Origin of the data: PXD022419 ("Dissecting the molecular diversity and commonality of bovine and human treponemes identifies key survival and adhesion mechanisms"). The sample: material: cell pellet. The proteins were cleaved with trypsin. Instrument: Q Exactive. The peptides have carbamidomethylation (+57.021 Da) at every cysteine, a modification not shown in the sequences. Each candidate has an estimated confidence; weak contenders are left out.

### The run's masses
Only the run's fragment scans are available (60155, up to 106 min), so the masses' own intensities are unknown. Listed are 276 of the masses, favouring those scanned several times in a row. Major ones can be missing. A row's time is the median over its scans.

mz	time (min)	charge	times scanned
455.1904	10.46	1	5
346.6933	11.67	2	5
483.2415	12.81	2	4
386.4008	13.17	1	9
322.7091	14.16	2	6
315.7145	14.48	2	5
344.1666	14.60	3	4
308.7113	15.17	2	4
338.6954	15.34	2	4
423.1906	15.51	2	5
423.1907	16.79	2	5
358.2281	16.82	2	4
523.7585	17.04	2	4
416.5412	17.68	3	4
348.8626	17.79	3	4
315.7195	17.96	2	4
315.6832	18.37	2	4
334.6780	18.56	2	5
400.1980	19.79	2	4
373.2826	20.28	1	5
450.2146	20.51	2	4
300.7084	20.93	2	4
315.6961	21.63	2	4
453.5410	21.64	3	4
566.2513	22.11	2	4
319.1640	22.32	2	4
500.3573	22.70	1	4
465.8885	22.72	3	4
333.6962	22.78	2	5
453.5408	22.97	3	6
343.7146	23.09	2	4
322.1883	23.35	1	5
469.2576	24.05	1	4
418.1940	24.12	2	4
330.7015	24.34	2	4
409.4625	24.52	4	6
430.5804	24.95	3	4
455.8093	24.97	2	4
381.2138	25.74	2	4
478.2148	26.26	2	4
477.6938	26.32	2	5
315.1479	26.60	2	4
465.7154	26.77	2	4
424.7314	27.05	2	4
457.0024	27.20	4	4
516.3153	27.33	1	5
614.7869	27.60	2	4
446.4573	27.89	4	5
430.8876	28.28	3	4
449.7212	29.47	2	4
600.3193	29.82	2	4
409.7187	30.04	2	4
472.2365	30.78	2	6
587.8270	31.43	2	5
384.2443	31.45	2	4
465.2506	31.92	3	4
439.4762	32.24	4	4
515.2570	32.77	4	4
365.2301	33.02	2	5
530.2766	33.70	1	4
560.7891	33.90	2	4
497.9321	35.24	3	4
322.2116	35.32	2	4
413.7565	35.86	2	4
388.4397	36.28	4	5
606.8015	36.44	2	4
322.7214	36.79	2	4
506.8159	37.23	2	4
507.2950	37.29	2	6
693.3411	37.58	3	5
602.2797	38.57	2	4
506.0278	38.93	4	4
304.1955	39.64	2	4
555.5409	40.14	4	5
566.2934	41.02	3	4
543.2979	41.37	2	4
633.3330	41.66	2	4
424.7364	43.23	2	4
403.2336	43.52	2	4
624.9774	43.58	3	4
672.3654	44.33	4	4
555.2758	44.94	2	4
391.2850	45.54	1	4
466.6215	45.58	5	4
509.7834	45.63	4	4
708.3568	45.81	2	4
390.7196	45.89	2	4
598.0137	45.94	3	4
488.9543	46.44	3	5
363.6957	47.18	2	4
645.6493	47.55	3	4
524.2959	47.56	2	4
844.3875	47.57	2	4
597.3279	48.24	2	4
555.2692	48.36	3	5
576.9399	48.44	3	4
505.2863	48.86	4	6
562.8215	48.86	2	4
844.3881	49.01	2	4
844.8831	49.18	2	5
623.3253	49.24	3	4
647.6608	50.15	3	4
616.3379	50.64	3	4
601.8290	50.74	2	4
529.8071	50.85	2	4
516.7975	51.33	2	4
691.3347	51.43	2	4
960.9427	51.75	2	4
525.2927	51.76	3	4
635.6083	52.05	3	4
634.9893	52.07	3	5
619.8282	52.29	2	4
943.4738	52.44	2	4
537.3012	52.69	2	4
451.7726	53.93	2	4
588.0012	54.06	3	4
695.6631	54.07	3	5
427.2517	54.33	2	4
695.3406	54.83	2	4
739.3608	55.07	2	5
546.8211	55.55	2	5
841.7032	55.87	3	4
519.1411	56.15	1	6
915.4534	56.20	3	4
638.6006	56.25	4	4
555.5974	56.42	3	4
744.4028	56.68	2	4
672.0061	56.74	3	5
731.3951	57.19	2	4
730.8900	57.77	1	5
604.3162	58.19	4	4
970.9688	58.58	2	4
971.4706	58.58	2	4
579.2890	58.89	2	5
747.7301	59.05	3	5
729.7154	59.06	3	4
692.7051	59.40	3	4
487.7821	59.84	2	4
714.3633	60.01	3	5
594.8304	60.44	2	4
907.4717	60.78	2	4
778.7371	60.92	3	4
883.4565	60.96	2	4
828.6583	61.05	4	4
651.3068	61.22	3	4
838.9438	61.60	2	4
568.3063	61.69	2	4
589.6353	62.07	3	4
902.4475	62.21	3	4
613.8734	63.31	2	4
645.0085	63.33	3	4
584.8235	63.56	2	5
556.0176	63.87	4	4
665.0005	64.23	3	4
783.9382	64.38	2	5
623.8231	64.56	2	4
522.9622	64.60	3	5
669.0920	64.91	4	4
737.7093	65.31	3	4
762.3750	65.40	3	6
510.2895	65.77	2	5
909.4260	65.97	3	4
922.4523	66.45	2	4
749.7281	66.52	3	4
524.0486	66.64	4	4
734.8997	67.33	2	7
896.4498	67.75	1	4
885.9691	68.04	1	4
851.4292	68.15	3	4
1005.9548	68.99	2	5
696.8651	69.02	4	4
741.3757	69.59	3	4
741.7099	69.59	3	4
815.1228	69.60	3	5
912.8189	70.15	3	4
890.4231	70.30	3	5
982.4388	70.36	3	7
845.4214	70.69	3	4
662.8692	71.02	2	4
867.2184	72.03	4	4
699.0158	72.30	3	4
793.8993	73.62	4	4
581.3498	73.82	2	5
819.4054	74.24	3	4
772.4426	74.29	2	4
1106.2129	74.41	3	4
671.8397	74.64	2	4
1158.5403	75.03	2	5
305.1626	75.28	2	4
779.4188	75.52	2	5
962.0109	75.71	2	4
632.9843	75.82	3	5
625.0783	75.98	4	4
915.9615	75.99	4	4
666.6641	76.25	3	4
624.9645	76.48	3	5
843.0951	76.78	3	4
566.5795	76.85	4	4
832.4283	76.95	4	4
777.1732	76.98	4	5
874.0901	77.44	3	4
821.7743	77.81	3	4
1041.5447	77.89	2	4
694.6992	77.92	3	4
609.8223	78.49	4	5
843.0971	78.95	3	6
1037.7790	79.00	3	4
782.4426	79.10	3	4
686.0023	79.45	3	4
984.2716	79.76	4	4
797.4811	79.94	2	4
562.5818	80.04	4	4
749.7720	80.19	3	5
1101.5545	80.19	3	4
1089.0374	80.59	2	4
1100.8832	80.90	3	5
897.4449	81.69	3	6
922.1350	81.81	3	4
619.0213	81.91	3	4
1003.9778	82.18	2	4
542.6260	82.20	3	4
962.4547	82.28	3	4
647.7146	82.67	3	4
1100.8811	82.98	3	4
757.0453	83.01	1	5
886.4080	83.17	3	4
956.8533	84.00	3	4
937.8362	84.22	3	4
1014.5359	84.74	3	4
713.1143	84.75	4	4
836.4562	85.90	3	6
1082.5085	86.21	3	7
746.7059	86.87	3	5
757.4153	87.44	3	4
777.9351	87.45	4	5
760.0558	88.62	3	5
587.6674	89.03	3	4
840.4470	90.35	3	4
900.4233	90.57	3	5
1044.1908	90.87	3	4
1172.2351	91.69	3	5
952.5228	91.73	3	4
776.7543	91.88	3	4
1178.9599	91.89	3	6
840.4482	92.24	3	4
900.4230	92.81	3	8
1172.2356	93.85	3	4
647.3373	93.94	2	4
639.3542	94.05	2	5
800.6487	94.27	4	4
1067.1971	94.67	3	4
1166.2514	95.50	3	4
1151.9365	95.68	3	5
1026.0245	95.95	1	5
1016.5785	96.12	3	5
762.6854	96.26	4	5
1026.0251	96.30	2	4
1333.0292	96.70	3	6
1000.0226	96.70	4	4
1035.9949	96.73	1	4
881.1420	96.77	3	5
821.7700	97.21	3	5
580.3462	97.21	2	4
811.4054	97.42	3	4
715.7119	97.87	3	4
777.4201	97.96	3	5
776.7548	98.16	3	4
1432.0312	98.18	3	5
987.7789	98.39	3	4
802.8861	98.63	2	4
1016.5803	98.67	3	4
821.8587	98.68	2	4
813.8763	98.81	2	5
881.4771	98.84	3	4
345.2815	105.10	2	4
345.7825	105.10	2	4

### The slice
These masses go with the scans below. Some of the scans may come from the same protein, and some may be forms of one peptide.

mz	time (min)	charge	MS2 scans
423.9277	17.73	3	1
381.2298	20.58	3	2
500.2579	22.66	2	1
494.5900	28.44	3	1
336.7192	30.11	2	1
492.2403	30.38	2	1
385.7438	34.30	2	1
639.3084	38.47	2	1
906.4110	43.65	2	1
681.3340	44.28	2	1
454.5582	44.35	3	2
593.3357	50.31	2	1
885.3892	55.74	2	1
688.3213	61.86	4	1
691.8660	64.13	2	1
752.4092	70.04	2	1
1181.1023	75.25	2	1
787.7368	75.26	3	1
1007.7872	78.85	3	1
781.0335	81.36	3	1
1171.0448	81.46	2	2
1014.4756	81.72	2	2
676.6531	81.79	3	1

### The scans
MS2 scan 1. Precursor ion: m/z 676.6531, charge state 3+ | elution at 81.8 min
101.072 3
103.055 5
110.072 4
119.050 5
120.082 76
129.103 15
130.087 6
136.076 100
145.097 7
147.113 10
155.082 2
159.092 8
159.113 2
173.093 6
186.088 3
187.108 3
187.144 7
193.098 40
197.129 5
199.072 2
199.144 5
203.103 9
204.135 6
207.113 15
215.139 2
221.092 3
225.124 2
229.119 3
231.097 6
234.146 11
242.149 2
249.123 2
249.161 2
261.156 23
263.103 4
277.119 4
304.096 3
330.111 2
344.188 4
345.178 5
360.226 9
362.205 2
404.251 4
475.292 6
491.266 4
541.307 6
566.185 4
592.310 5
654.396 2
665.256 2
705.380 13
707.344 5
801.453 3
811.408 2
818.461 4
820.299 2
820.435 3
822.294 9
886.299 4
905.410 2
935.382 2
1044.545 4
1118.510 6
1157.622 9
Annotation: 147.113 y1 +K; 234.146 y2 +S; 362.205 y3 +Q; 475.292 y4 +L; 705.380 y6 +TE; 818.461 y7 +L; 491.266 y8^2+ +Y; 129.103 y1-H2O; 130.087 y1-NH3; 345.178 y3-NH3; 173.093 y3-NH3^2+; 187.144 int(LT-CO); 197.129 int(LT-H2O); 203.103 int(TE-CO); 215.139 int(LT); 231.097 int(TE); 242.149 int(LQ); 263.103 int(DF); 101.072 immonium Q; 120.082 immonium F; 136.076 immonium Y; 159.092 immonium W
Candidate sequences:
1) WSYNDFYAYLTELQSK: 90%
Protein: Extracellular solute-binding protein (FUT82_07510, A0AAE6ITW6, Treponema phagedenis)

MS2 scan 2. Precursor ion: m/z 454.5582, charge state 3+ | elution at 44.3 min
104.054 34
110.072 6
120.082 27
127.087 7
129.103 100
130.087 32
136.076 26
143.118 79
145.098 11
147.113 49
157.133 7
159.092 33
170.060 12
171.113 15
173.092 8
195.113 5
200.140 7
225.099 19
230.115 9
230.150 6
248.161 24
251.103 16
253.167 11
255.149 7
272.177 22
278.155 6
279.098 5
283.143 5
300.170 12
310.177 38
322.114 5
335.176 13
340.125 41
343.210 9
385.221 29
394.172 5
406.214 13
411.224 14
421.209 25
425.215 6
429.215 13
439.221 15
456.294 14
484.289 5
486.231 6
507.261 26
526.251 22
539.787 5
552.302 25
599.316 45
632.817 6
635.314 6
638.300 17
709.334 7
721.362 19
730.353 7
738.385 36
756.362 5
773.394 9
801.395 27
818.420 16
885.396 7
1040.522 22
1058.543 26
Annotation: 147.113 y1 +K; 278.155 y2 +M; 335.176 y3 +G; 406.214 y4 +A; 507.261 y5 +T; 638.300 y6 +M; 709.334 y7 +A; 225.099 b2 +SH; 340.125 b3 +D; 129.103 y1-H2O; 130.087 y1-NH3; 322.114 b3-H2O; 635.314 b6-H2O; 230.115 int(TAG); 104.054 immonium M; 110.072 immonium H
Candidate sequences:
1) SHDLVTAMTAGMK: 99%
Protein: AbgT family transporter (ydaH, A0A0B7GZB1, Treponema phagedenis)
Likely also present: IRDVDMAKEMVDYTK (4+), giving 248.161 y2; 385.221 b3; 411.224 y3; 484.289 b4; 526.251 y4; 599.316 b5; 730.353 b6; 756.362 y6; 801.395 b7

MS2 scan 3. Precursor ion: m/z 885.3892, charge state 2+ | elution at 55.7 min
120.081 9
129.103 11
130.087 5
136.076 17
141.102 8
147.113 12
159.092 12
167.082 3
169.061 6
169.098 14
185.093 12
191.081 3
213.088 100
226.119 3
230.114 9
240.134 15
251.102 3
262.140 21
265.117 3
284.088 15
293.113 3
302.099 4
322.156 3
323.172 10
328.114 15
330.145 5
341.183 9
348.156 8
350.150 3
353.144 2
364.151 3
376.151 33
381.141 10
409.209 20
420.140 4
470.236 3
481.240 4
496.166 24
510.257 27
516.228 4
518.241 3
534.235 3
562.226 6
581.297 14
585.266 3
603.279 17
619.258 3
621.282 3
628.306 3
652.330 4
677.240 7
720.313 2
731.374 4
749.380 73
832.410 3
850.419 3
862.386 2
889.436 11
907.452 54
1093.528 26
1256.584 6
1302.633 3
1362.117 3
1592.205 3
Annotation: 147.113 y1 +K; 262.140 y2 +D; 409.209 y3 +F; 510.257 y4 +T; 581.297 y5 +A; 652.330 y6 +A; 749.380 y7 +P; 850.419 y8 +T; 907.452 y9 +G; 1093.528 y10 +W; 1256.584 y11 +Y; 302.099 b3 +EGD; 677.240 b6 +PDY; 129.103 y1-H2O; 130.087 y1-NH3; 731.374 y7-H2O; 832.410 y8-H2O; 889.436 y9-H2O; 169.061 b2-H2O; 284.088 b3-H2O; 381.141 b4-H2O; 496.166 b5-H2O; 141.102 int(PA-CO); 169.098 int(PA); 185.093 int(DP-CO); 213.088 int(DP); 240.134 int(PAA); 322.156 int(YW-CO); 328.114 int(DPD); 341.183 int(TPAA); 350.150 int(YW); 364.151 int(TFD); 376.151 int(PDY); 562.226 int(PDYW); 603.279 int(PAATFD); 120.081 immonium F; 136.076 immonium Y; 159.092 immonium W
Candidate sequences:
1) EGDPDYWGTPAATFDK: 99%
Protein: Extracellular solute-binding protein (FUT82_07510, A0AAE6ITW6, Treponema phagedenis)

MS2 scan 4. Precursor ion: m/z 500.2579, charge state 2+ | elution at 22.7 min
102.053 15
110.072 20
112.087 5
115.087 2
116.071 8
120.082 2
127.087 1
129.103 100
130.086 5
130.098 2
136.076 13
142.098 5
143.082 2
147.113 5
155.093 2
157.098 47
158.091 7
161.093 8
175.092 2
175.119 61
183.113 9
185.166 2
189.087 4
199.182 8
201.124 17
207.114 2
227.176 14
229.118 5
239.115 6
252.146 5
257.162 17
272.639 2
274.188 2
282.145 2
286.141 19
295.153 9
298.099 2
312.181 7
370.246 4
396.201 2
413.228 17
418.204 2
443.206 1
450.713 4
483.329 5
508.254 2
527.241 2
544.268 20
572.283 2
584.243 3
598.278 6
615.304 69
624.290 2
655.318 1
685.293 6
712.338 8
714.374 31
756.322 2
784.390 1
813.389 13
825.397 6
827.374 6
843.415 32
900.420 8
Annotation: 175.119 y1 +R; 312.181 y2 +H; 413.228 y3 +T; 544.268 y4 +M; 272.639 y4^2+; 615.304 y5 +A; 714.374 y6 +V; 843.415 y7 +E; 157.098 b2 +GV; 286.141 b3 +E; 825.397 b8; 158.091 y1-NH3; 295.153 y2-NH3; 396.201 y3-NH3; 527.241 y4-NH3; 598.278 y5-NH3; 129.103 a2; 201.124 int(VE-CO); 229.118 int(VE); 239.115 int(TH); 110.072 immonium H; 112.087 immonium R-NH3
Candidate sequences:
1) GVEVAMTHR: 99%
Protein: Extracellular solute-binding protein (FUT82_07510, A0AAE6ITW6, Treponema phagedenis)

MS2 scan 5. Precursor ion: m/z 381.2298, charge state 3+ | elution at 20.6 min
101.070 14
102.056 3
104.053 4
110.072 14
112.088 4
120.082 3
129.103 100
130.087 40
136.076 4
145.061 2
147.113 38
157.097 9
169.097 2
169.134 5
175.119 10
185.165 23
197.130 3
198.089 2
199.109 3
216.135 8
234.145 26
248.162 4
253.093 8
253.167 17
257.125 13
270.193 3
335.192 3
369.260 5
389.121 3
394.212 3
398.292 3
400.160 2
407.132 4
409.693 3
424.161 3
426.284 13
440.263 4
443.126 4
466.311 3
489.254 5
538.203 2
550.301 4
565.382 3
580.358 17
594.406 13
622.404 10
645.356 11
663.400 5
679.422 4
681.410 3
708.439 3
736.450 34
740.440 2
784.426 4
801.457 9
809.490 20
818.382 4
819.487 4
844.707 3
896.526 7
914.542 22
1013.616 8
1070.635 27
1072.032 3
Annotation: 147.113 y1 +K; 234.145 y2 +S; 335.192 y3 +T; 645.356 y6 +PVN; 801.457 y7 +R; 914.542 y8 +I; 1013.616 y9 +V; 1070.635 y10 +G; 129.103 y1-H2O; 130.087 y1-NH3; 216.135 y2-H2O; 784.426 y7-NH3; 896.526 y8-H2O; 101.070 a2; 369.260 int(VIR); 426.284 int(GVIR); 466.311 int(VIRP); 112.088 immonium R-NH3
Candidate sequences:
1) AGVIRPVNTSK: 99%
Protein: Extracellular solute-binding protein (FUT82_07510, A0AAE6ITW6, Treponema phagedenis)

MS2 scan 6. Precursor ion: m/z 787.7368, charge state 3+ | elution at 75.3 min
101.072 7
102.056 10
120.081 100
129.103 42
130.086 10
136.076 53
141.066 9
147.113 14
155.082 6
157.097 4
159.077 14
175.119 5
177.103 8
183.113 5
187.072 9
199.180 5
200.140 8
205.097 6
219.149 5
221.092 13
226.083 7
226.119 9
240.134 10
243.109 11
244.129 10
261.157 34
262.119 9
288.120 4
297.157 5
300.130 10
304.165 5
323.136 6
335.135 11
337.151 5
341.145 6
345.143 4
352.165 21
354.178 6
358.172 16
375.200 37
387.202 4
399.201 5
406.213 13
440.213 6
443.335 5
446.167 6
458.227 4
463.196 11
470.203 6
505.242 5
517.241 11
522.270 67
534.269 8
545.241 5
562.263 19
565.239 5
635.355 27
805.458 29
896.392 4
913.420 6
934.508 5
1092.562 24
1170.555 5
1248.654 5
Annotation: 147.113 y1 +K; 261.157 y2 +N; 375.200 y3 +N; 522.270 y4 +F; 635.355 y5 +I; 805.458 y7 +GL; 934.508 y8 +E; 1092.562 y10 +GT; 1248.654 y12 +GV; 221.092 b2 +YG; 335.135 b3 +N; 463.196 b4 +Q; 562.263 b5 +V; 913.420 b8 +FGF; 1170.555 b11 +VTG; 129.103 y1-H2O; 130.086 y1-NH3; 244.129 y2-NH3; 358.172 y3-NH3; 505.242 y4-NH3; 446.167 b4-NH3; 545.241 b5-NH3; 896.392 b8-NH3; 534.269 a5; 141.066 int(TG-H2O); 157.097 int(GV); 159.077 int(TG); 177.103 int(FG-CO); 187.072 int(EG); 205.097 int(FG); 243.109 int(NQ); 262.119 int(FN); 288.120 int(GTE); 300.130 int(GNQ); 304.165 int(VFG); 345.143 int(GTEG); 352.165 int(FGF); 399.201 int(GNQV); 101.072 immonium Q; 102.056 immonium E; 120.081 immonium F; 136.076 immonium Y
Candidate sequences:
1) YGNQVFGFVTGVGTEGLIFNNK: 99%
Protein: Extracellular solute-binding protein (FUT82_07510, A0AAE6ITW6, Treponema phagedenis)

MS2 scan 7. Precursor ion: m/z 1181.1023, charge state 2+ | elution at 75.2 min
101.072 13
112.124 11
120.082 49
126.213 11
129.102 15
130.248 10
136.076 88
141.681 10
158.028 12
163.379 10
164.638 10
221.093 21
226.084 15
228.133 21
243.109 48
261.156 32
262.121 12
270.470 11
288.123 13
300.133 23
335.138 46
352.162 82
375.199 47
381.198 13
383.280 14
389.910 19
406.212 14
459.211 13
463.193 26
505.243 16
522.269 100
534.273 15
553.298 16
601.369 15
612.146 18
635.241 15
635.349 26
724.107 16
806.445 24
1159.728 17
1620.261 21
Same neutral mass as scan 6, in a different charge state and at about the same time. Shared peaks include that scan's b2, b3, b4, y2, y3, y4 and y5.
Annotation: 261.156 y2 +NK; 375.199 y3 +N; 522.269 y4 +F; 635.349 y5 +I; 221.093 b2 +YG; 335.138 b3 +N; 463.193 b4 +Q; 129.102 y1-H2O; 505.243 y4-NH3; 228.133 int(QV); 243.109 int(NQ); 262.121 int(FN); 300.133 int(GNQ); 101.072 immonium Q; 120.082 immonium F; 136.076 immonium Y
Candidate sequences:
1) YGNQVFGFVTGVGTEGLIFNNK: 90%
Protein: Extracellular solute-binding protein (FUT82_07510, A0AAE6ITW6, Treponema phagedenis)

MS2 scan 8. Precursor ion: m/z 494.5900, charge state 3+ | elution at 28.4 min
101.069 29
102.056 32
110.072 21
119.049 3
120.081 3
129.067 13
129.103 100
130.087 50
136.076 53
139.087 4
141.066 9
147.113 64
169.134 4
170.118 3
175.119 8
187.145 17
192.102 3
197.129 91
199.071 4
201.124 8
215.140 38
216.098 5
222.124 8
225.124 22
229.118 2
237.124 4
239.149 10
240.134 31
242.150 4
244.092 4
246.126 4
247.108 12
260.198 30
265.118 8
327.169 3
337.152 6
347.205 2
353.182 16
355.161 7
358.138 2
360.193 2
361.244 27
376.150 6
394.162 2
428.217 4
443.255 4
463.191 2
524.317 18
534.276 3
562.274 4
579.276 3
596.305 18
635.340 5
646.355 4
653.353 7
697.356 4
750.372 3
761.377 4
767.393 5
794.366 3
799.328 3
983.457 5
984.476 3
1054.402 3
Annotation: 147.113 y1 +K; 260.198 y2 +L; 361.244 y3 +T; 653.353 y5 +EY; 767.393 y6 +N; 983.457 y8 +DT; 129.103 y1-H2O; 130.087 y1-NH3; 635.340 y5-H2O; 750.372 y6-NH3; 225.124 b2-H2O; 353.182 b3-H2O; 596.305 b5-H2O; 697.356 b6-H2O; 102.056 a1; 215.140 a2; 216.098 int(TN); 237.124 int(YT-CO); 242.150 int(LQ); 244.092 int(NE); 247.108 int(YT-H2O); 265.118 int(YT); 376.150 int(EYT-H2O); 394.162 int(EYT); 136.076 immonium Y
Candidate sequences:
1) ELQKDTNEYTLK: 99%
Protein: AbgT family transporter (ydaH, A0A0B7GZB1, Treponema phagedenis)

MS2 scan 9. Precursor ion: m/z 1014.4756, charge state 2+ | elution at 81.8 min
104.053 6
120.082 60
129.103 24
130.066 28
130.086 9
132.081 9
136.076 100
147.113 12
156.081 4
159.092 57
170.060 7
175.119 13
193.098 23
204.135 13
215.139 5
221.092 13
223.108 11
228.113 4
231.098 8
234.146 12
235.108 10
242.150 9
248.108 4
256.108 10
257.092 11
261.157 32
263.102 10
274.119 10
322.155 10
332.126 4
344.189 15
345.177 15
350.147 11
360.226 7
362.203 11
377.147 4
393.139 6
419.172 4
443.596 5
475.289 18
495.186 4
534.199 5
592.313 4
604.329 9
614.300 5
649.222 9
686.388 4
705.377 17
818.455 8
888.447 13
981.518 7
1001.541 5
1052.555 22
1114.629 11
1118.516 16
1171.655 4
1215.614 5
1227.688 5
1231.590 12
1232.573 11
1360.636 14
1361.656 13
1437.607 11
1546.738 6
Same neutral mass as scan 1, in a different charge state and at about the same time. Shared peaks include that scan's y1, y2, y3, y4, y6 and y7.
Annotation: 147.113 y1 +K; 234.146 y2 +S; 362.203 y3 +Q; 475.289 y4 +L; 604.329 y5 +E; 705.377 y6 +T; 818.455 y7 +L; 981.518 y8 +Y; 1052.555 y9 +A; 1215.614 y10 +Y; 274.119 b2 +WS; 129.103 y1-H2O; 130.086 y1-NH3; 344.189 y3-H2O; 345.177 y3-NH3; 256.108 b2-H2O; 419.172 b3-H2O; 534.199 b4-NH3; 649.222 b5-NH3; 215.139 int(LT); 231.098 int(TE); 235.108 int(YA); 242.150 int(LQ); 263.102 int(DF); 377.147 int(NDF); 393.139 int(YND); 120.082 immonium F; 136.076 immonium Y; 159.092 immonium W
Candidate sequences:
1) WSYNDFYAYLTELQSK: 99%
Protein: Extracellular solute-binding protein (FUT82_07510, A0AAE6ITW6, Treponema phagedenis)

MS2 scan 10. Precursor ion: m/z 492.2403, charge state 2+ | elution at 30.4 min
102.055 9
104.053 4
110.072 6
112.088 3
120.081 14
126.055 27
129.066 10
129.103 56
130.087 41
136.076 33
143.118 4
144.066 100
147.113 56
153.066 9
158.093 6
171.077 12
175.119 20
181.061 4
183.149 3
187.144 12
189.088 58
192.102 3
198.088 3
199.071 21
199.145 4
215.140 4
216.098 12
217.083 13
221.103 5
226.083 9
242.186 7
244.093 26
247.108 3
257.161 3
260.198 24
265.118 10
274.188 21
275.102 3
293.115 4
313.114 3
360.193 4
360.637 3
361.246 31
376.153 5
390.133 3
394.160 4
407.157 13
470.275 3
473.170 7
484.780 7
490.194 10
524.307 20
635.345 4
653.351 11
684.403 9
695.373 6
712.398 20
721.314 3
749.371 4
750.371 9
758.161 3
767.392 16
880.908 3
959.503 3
Relative to scan 8, this peptide measures about 498.28 Da lighter. The peaks in common include scan 8's y1, y2, y3, y5 and y6.
Annotation: 147.113 y1 +K; 260.198 y2 +L; 361.246 y3 +T; 524.307 y4 +Y; 653.351 y5 +E; 767.392 y6 +N; 217.083 b2 +DT; 129.103 y1-H2O; 130.087 y1-NH3; 242.186 y2-H2O; 635.345 y5-H2O; 750.371 y6-NH3; 199.071 b2-H2O; 313.114 b3-H2O; 189.088 a2; 376.153 int(EYT-H2O); 394.160 int(EYT); 407.157 int(NEY); 102.055 immonium E; 136.076 immonium Y
Candidate sequences:
1) DTNEYTLK: 99%
Protein: AbgT family transporter (ydaH, A0A0B7GZB1, Treponema phagedenis)

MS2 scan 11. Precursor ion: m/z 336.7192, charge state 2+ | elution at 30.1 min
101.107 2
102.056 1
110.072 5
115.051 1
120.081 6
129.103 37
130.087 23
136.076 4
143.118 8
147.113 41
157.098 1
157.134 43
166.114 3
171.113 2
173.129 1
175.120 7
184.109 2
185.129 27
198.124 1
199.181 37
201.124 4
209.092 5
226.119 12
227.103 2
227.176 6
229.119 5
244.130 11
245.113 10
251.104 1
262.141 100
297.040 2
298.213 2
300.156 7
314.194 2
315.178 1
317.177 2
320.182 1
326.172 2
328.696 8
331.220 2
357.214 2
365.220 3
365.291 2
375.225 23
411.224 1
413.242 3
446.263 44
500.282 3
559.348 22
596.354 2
Annotation: -
Candidate sequences: none found

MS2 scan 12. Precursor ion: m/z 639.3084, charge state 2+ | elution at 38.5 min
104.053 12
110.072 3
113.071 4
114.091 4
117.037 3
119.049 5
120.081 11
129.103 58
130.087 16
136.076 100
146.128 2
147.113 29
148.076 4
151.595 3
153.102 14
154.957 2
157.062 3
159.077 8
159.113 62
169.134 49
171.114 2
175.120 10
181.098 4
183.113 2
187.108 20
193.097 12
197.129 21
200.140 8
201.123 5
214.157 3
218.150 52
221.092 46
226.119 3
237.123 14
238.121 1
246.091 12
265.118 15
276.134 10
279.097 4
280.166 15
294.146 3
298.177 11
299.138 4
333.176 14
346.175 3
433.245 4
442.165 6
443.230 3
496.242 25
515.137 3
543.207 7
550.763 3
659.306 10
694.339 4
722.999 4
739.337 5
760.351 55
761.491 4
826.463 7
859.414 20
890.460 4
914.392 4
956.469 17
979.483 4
Annotation: 147.113 y1 +K; 218.150 y2 +A; 333.176 y3 +D; 496.242 y4 +Y; 659.306 y5 +Y; 760.351 y6 +T; 859.414 y7 +V; 956.469 y8 +P; 221.092 b2 +YG; 129.103 y1-H2O; 130.087 y1-NH3; 200.140 y2-H2O; 201.123 y2-NH3; 193.097 a2; 294.146 a3; 159.077 int(GT); 169.134 int(PV-CO); 197.129 int(PV); 237.123 int(TY-CO); 265.118 int(TY); 279.097 int(YD); 280.166 int(TPV-H2O); 298.177 int(TPV); 442.165 int(YYD); 543.207 int(TYYD); 136.076 immonium Y
Candidate sequences:
1) YGTPVTYYDAK: 99%
Protein: AbgT family transporter (ydaH, A0A0B7GZB1, Treponema phagedenis)

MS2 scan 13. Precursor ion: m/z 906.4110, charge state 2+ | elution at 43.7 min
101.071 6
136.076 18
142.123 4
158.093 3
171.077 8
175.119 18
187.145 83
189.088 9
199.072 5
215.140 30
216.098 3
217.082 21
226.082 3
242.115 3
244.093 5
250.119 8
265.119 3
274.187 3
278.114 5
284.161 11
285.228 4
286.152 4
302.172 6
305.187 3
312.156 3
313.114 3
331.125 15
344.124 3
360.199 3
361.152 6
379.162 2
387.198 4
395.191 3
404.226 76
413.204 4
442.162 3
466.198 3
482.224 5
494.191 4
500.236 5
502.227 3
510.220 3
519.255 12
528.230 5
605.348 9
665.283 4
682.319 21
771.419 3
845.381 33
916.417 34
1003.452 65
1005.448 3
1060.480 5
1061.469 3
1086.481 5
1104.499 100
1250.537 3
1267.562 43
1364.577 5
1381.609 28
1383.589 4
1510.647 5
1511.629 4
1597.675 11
Annotation: 175.119 y1 +R; 404.226 y4 +TGA; 519.255 y5 +D; 682.319 y6 +Y; 845.381 y7 +Y; 916.417 y8 +A; 1003.452 y9 +S; 502.227 y9^2+; 1104.499 y10 +T; 1267.562 y11 +Y; 1381.609 y12 +N; 1510.647 y13 +E; 1597.675 y14 +S; 215.140 b2 +TL; 302.172 b3 +S; 158.093 y1-NH3; 286.152 y3-NH3; 387.198 y4-NH3; 1086.481 y10-H2O; 1250.537 y11-NH3; 1364.577 y12-NH3; 284.161 b3-H2O; 413.204 b4-H2O; 528.230 b5-NH3; 187.145 a2; 171.077 int(TS-H2O); 189.088 int(TS); 199.072 int(SE-H2O); 216.098 int(EN-CO); 217.082 int(SE); 226.082 int(EN-H2O); 244.093 int(EN); 250.119 int(NY-CO); 265.119 int(YT); 278.114 int(NY); 313.114 int(SEN-H2O); 331.125 int(SEN); 361.152 int(NYT-H2O); 379.162 int(NYT); 442.162 int(YYD); 466.198 int(NYTS); 494.191 int(SENY); 136.076 immonium Y
Candidate sequences:
1) TLSENYTSAYYDTGAR: 99%
Protein: Extracellular solute-binding protein (FUT82_07510, A0AAE6ITW6, Treponema phagedenis)

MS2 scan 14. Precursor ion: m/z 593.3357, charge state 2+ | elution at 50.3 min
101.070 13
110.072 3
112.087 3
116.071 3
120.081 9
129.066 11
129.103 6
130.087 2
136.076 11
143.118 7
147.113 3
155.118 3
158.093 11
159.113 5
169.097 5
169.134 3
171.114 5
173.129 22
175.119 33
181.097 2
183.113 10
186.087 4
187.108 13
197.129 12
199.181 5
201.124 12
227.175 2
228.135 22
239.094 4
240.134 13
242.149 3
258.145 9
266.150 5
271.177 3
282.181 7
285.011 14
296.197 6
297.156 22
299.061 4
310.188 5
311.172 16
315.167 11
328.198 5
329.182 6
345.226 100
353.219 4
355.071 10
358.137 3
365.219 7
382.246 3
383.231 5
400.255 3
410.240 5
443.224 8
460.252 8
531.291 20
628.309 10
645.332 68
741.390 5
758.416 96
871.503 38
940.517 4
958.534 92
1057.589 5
Annotation: 175.119 y1 +R; 345.226 y3 +GL; 460.252 y4 +D; 531.291 y5 +A; 645.332 y6 +N; 758.416 y7 +L; 871.503 y8 +L; 958.534 y9 +S; 129.066 b2 +GA; 228.135 b3 +V; 315.167 b4 +S; 158.093 y1-NH3; 271.177 y2-NH3; 328.198 y3-NH3; 443.224 y4-NH3; 628.309 y6-NH3; 741.390 y7-NH3; 940.517 y9-H2O; 297.156 b4-H2O; 410.240 b5-H2O; 101.070 a2; 143.118 int(AV-CO); 159.113 int(VS-CO); 169.097 int(VS-H2O); 171.114 int(AV); 173.129 int(SL-CO); 183.113 int(SL-H2O); 186.087 int(NA); 187.108 int(VS); 199.181 int(LL-CO); 201.124 int(SL); 227.175 int(LL); 240.134 int(AVS-H2O); 258.145 int(AVS); 358.137 int(NADG); 112.087 immonium R-NH3
Candidate sequences:
1) GAVSLLNADGLR: 99%
Protein: AbgT family transporter (ydaH, A0A0B7GZB1, Treponema phagedenis)

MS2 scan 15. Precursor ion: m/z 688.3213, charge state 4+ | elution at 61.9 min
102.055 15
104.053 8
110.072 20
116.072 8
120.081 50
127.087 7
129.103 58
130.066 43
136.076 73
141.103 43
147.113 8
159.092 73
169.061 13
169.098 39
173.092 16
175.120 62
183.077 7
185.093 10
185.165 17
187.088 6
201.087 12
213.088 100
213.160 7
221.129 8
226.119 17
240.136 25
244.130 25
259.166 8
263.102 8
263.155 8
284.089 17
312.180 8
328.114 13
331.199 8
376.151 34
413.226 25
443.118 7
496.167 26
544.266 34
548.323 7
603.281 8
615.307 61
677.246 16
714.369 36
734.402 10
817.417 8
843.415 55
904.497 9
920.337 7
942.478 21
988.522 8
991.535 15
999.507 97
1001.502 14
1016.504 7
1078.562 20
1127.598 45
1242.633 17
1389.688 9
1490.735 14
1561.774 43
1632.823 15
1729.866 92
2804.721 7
Relative to scan 3, the neutral mass is about 980.49 Da heavier. Recurring here: scan 3's b6. Moved by the same mass: scan 3's y1 to 1127.598 (y10 here), y2 to 1242.633 (y11 here), y3 to 1389.688 (y12 here), y4 to 1490.735 (y13 here), y5 to 1561.774 (y14 here).
Annotation: 175.120 y1 +R; 312.180 y2 +H; 413.226 y3 +T; 544.266 y4 +M; 615.307 y5 +A; 714.369 y6 +V; 843.415 y7 +E; 942.478 y8 +V; 999.507 y9 +G; 1127.598 y10 +K; 1242.633 y11 +D; 1389.688 y12 +F; 1490.735 y13 +T; 1561.774 y14 +A; 1632.823 y15 +A; 1729.866 y16 +P; 677.246 b6; 920.337 b8 +WG; 169.061 b2-H2O; 284.089 b3-H2O; 496.167 b5-H2O; 102.055 a1; 141.103 int(PA-CO); 169.098 int(PA); 173.092 int(AT); 185.093 int(DP-CO); 213.088 int(DP); 240.136 int(PAA); 244.130 int(DK); 263.102 int(FD); 328.114 int(DPD); 376.151 int(PDY); 603.281 int(PAATFD); 104.053 immonium M; 110.072 immonium H; 120.081 immonium F; 136.076 immonium Y; 159.092 immonium W
Candidate sequences:
1) EGDPDYWGTPAATFDKGVEVAMTHR: 99%
Protein: Extracellular solute-binding protein (FUT82_07510, A0AAE6ITW6, Treponema phagedenis)

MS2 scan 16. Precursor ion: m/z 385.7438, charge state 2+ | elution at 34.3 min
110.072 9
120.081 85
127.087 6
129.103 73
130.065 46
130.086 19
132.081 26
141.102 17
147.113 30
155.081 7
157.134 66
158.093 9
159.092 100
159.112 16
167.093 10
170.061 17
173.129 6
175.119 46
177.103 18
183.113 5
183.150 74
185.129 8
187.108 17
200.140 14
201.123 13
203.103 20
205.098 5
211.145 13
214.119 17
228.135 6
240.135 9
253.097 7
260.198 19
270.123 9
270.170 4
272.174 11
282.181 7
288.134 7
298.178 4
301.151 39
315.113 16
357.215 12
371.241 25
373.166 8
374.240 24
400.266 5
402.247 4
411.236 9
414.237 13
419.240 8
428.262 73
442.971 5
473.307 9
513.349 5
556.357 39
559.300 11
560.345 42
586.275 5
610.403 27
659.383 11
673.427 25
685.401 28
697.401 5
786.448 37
Annotation: 147.113 y1 +K; 260.198 y2 +L; 374.240 y3 +N; 473.307 y4 +V; 560.345 y5 +S; 673.427 y6 +L; 211.145 b2 +PL; 298.178 b3 +S; 129.103 y1-H2O; 130.086 y1-NH3; 357.215 y3-NH3; 183.150 a2
Candidate sequences:
1) PLSVNLK: 90%
Likely also present: ALWTEKGPVR (3+), giving 175.119 y1; 185.129 b2; 371.241 y3; 428.262 y4; 556.357 y5; 685.401 y6; 786.448 y7

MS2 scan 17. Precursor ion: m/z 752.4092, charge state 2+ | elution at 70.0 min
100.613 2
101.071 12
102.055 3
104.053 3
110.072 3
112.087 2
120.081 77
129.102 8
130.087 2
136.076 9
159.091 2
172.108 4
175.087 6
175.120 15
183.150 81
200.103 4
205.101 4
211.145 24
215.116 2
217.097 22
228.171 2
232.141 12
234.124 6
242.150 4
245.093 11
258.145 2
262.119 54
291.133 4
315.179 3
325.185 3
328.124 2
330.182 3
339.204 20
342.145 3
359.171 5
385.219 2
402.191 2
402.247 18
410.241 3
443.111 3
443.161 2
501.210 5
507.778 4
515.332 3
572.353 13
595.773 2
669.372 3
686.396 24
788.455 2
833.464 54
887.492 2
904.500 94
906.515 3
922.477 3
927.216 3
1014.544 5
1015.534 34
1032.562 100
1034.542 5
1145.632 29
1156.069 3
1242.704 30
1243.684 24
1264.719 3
Annotation: 175.120 y1 +R; 232.141 y2 +G; 402.247 y4 +GI; 515.332 y5 +L; 572.353 y6 +G; 686.396 y7 +N; 833.464 y8 +F; 904.500 y9 +A; 1032.562 y10 +Q; 1242.704 y12 +PI; 262.119 b2 +FN; 359.171 b3 +P; 215.116 y2-NH3; 385.219 y4-NH3; 669.372 y7-NH3; 1015.534 y10-NH3; 245.093 b2-NH3; 342.145 b3-NH3; 234.124 a2; 172.108 int(QA-CO); 183.150 int(PI-CO); 200.103 int(QA); 211.145 int(PI); 242.150 int(IQ); 325.185 int(NPI); 339.204 int(PIQ); 410.241 int(PIQA); 101.071 immonium Q; 112.087 immonium R-NH3; 120.081 immonium F
Candidate sequences:
1) FNPIQAFNGLGIGR: 99%
Protein: Extracellular solute-binding protein (FUT82_07510, A0AAE6ITW6, Treponema phagedenis)

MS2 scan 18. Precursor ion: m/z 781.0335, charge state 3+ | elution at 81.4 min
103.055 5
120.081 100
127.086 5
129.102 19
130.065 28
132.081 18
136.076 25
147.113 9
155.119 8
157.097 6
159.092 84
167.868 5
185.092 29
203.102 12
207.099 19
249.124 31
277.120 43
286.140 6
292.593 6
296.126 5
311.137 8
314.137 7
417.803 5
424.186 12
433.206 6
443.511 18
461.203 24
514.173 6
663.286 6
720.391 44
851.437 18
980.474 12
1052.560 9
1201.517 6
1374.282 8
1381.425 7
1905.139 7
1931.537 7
Annotation: 147.113 y1 +K; 720.391 y6; 851.437 y7 +M; 980.474 y8 +E; 277.120 b2 +FE; 424.186 b3 +F; 129.102 y1-H2O; 249.124 a2; 157.097 int(PS-CO); 185.092 int(PS); 203.102 int(TT); 311.137 int(FY); 461.203 int(PSEF); 120.081 immonium F; 136.076 immonium Y; 159.092 immonium W
Candidate sequences:
1) FEFYTTTVDWAEMPSEFIK: 90%
Protein: Extracellular solute-binding protein (FUT82_07510, A0AAE6ITW6, Treponema phagedenis)

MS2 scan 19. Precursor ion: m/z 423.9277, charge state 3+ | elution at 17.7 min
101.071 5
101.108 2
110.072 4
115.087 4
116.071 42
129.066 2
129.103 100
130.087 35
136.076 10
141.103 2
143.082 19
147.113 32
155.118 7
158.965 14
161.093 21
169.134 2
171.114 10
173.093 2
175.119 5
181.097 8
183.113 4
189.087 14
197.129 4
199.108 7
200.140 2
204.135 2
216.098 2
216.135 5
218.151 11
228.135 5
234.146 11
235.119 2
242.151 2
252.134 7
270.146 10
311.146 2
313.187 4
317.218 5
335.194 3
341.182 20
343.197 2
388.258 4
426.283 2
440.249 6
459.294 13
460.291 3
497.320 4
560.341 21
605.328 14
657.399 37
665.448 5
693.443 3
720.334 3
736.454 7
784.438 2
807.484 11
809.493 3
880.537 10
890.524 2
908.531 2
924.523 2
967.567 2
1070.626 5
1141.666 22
Relative to scan 5, this peptide measures about 128.09 Da heavier. Shared peaks include scan 5's y1, y2, y3 and y10.
Annotation: 147.113 y1 +K; 234.146 y2 +S; 335.194 y3 +T; 1070.626 y10; 1141.666 y11 +A; 200.140 b2 +KA; 129.103 y1-H2O; 130.087 y1-NH3; 216.135 y2-H2O; 784.438 y7-NH3; 183.113 b2-NH3; 459.294 b9-H2O^2+; 101.108 a1; 228.135 int(AGV); 426.283 int(GVIR)
Candidate sequences:
1) KAGVIRPVNTSK: 90%
Protein: Extracellular solute-binding protein (FUT82_07510, A0AAE6ITW6, Treponema phagedenis)
Likely also present: STPTAAVAK (2+), giving 189.087 b2; 218.151 y2; 317.218 y3; 388.258 y4; 560.341 y6; 657.399 y7

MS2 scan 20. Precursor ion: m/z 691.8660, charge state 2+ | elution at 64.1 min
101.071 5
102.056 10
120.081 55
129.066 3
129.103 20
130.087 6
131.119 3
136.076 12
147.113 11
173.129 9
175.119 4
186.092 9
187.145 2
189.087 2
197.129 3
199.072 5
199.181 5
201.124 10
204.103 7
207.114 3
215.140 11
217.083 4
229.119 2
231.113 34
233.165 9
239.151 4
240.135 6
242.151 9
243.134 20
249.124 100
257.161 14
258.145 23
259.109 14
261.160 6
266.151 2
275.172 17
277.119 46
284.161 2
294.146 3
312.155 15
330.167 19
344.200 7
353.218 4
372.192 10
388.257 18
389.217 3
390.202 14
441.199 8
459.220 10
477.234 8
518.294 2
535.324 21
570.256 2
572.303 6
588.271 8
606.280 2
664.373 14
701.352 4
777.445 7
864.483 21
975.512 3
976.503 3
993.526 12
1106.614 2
Annotation: 147.113 y1 +K; 275.172 y2 +Q; 388.257 y3 +L; 535.324 y4 +F; 664.373 y5 +E; 777.445 y6 +I; 864.483 y7 +S; 993.526 y8 +E; 1106.614 y9 +I; 277.119 b2 +EF; 390.202 b3 +I; 606.280 b5 +ES; 129.103 y1-H2O; 130.087 y1-NH3; 257.161 y2-H2O; 258.145 y2-NH3; 518.294 y4-NH3; 975.512 y8-H2O; 976.503 y8-NH3; 259.109 b2-H2O; 372.192 b3-H2O; 588.271 b5-H2O; 701.352 b6-H2O; 102.056 a1; 249.124 a2; 173.129 int(SI-CO); 189.087 int(ES-CO); 199.072 int(ES-H2O); 201.124 int(SI); 215.140 int(IE-CO); 217.083 int(ES); 233.165 int(FI-CO); 242.151 int(LQ); 243.134 int(IE); 261.160 int(FI); 312.155 int(IES-H2O); 330.167 int(IES); 389.217 int(FLQ); 477.234 int(FIES); 101.071 immonium Q; 120.081 immonium F
Candidate sequences:
1) EFIESIEFLQK: 99%
Protein: Extracellular solute-binding protein (FUT82_07510, A0AAE6ITW6, Treponema phagedenis)

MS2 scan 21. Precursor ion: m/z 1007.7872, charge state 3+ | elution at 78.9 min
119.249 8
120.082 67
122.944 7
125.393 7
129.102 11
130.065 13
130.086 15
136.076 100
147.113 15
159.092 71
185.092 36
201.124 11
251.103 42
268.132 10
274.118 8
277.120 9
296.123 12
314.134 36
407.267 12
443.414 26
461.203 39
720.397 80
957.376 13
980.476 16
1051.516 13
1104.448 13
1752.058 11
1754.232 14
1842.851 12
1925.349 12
Compared with scan 18, this peptide measures about 680.26 Da heavier. Recurring here: that scan's y1, y6 and y8. Shifted by that mass: scan 18's b2 to 957.376 (b7 here), b3 to 1104.448 (b8 here).
Annotation: 147.113 y1 +K; 407.267 y3 +FI; 720.397 y6 +PSE; 980.476 y8 +EM; 1051.516 y9 +A; 957.376 b7; 1104.448 b8 +F; 129.102 y1-H2O; 130.086 y1-NH3; 251.103 a2; 185.092 int(PS); 201.124 int(TV); 277.120 int(FE); 296.123 int(PSE-H2O); 314.134 int(PSE); 461.203 int(PSEF); 120.082 immonium F; 136.076 immonium Y; 159.092 immonium W
Candidate sequences:
1) DYNCKFEFYTTTVDWAEMPSEFIK: 90%
Protein: Extracellular solute-binding protein (FUT82_07510, A0AAE6ITW6, Treponema phagedenis)

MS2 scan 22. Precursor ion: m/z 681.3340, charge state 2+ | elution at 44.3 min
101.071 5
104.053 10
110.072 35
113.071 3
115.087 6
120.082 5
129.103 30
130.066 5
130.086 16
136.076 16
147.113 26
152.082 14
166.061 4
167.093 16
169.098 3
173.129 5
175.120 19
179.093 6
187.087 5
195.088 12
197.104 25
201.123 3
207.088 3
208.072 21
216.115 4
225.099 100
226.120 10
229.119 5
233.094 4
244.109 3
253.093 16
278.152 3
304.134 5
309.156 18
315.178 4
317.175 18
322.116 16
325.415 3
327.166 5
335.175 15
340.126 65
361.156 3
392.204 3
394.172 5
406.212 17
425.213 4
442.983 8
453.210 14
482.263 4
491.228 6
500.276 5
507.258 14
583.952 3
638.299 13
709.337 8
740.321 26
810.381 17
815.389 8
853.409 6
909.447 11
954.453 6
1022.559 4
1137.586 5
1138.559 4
Same neutral mass as scan 2, in a different charge state and at about the same time. Shared peaks include that scan's b3, y1, y2, y3, y4, y5, y6 and y7.
Annotation: 147.113 y1 +K; 278.152 y2 +M; 335.175 y3 +G; 406.212 y4 +A; 507.258 y5 +T; 638.299 y6 +M; 709.337 y7 +A; 810.381 y8 +T; 909.447 y9 +V; 225.099 b2 +SH; 340.126 b3 +D; 453.210 b4 +L; 327.166 b6^2+ +VT; 129.103 y1-H2O; 130.086 y1-NH3; 207.088 b2-H2O; 322.116 b3-H2O; 197.104 a2; 425.213 a4; 173.129 int(VT-CO); 201.123 int(VT); 229.119 int(DL); 233.094 int(MT); 253.093 int(HD); 304.134 int(TAM); 361.156 int(MTAG); 104.053 immonium M; 110.072 immonium H
Candidate sequences:
1) SHDLVTAMTAGMK: 99%
Protein: AbgT family transporter (ydaH, A0A0B7GZB1, Treponema phagedenis)

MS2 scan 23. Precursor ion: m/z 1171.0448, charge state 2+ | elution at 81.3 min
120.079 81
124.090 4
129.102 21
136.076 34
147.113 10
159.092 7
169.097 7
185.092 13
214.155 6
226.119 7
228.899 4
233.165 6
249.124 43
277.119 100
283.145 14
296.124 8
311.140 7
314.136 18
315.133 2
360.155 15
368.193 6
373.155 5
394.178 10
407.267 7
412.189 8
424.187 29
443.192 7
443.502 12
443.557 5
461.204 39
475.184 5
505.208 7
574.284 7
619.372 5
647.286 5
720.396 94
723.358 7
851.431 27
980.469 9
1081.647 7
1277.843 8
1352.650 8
Same neutral mass as scan 18, in a different charge state and at about the same time. The peaks in common include that scan's b2, b3, y1, y6 and y7.
Annotation: 147.113 y1 +K; 407.267 y3 +FI; 720.396 y6 +PSE; 851.431 y7 +M; 277.119 b2 +FE; 424.187 b3 +F; 129.102 y1-H2O; 249.124 a2; 185.092 int(PS); 283.145 int(FY-CO); 296.124 int(PSE-H2O); 311.140 int(FY); 314.136 int(PSE); 373.155 int(DWA); 394.178 int(FYT-H2O); 412.189 int(FYT); 461.204 int(PSEF); 120.079 immonium F; 136.076 immonium Y; 159.092 immonium W
Candidate sequences:
1) FEFYTTTVDWAEMPSEFIK: 90%
Protein: Extracellular solute-binding protein (FUT82_07510, A0AAE6ITW6, Treponema phagedenis)

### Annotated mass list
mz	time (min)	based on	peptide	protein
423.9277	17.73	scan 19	KAGVIRPVNTSK	Extracellular solute-binding protein (A0AAE6ITW6)
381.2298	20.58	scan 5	AGVIRPVNTSK	Extracellular solute-binding protein (A0AAE6ITW6)
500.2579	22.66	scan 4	GVEVAMTHR	Extracellular solute-binding protein (A0AAE6ITW6)
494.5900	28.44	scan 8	ELQKDTNEYTLK	ydaH
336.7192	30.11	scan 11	no label	-
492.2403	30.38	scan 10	DTNEYTLK	ydaH
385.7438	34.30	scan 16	PLSVNLK	-
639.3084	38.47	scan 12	YGTPVTYYDAK	ydaH
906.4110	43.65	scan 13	TLSENYTSAYYDTGAR	Extracellular solute-binding protein (A0AAE6ITW6)
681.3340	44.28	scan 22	SHDLVTAMTAGMK	ydaH
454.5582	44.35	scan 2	SHDLVTAMTAGMK	ydaH
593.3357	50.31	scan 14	GAVSLLNADGLR	ydaH
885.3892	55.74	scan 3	EGDPDYWGTPAATFDK	Extracellular solute-binding protein (A0AAE6ITW6)
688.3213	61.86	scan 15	EGDPDYWGTPAATFDKGVEVAMTHR	Extracellular solute-binding protein (A0AAE6ITW6)
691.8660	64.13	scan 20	EFIESIEFLQK	Extracellular solute-binding protein (A0AAE6ITW6)
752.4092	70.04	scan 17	FNPIQAFNGLGIGR	Extracellular solute-binding protein (A0AAE6ITW6)
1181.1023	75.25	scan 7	YGNQVFGFVTGVGTEGLIFNNK	Extracellular solute-binding protein (A0AAE6ITW6)
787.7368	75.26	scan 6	YGNQVFGFVTGVGTEGLIFNNK	Extracellular solute-binding protein (A0AAE6ITW6)
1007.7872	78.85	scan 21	DYNCKFEFYTTTVDWAEMPSEFIK	Extracellular solute-binding protein (A0AAE6ITW6)
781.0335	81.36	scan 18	FEFYTTTVDWAEMPSEFIK	Extracellular solute-binding protein (A0AAE6ITW6)
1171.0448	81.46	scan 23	FEFYTTTVDWAEMPSEFIK	Extracellular solute-binding protein (A0AAE6ITW6)
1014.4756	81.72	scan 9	WSYNDFYAYLTELQSK	Extracellular solute-binding protein (A0AAE6ITW6)
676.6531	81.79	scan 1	WSYNDFYAYLTELQSK	Extracellular solute-binding protein (A0AAE6ITW6)

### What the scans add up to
- Scans 1, 3, 4, 5, 6, 7, 9, 13, 15, 17, 18, 19, 20, 21 and 23: 12 peptides of Extracellular solute-binding protein (FUT82_07510, A0AAE6ITW6, Treponema phagedenis). These scans cover residues 74-97, 148-169, 189-204, 244-254, 257-293, 327-342 and 417-430 of its 478 residues.
- Scans 2, 8, 10, 12, 14 and 22: 5 peptides of AbgT family transporter (ydaH, A0A0B7GZB1, Treponema phagedenis). These scans cover residues 46-56, 64-75, 289-300 and 332-344 of its 510 residues.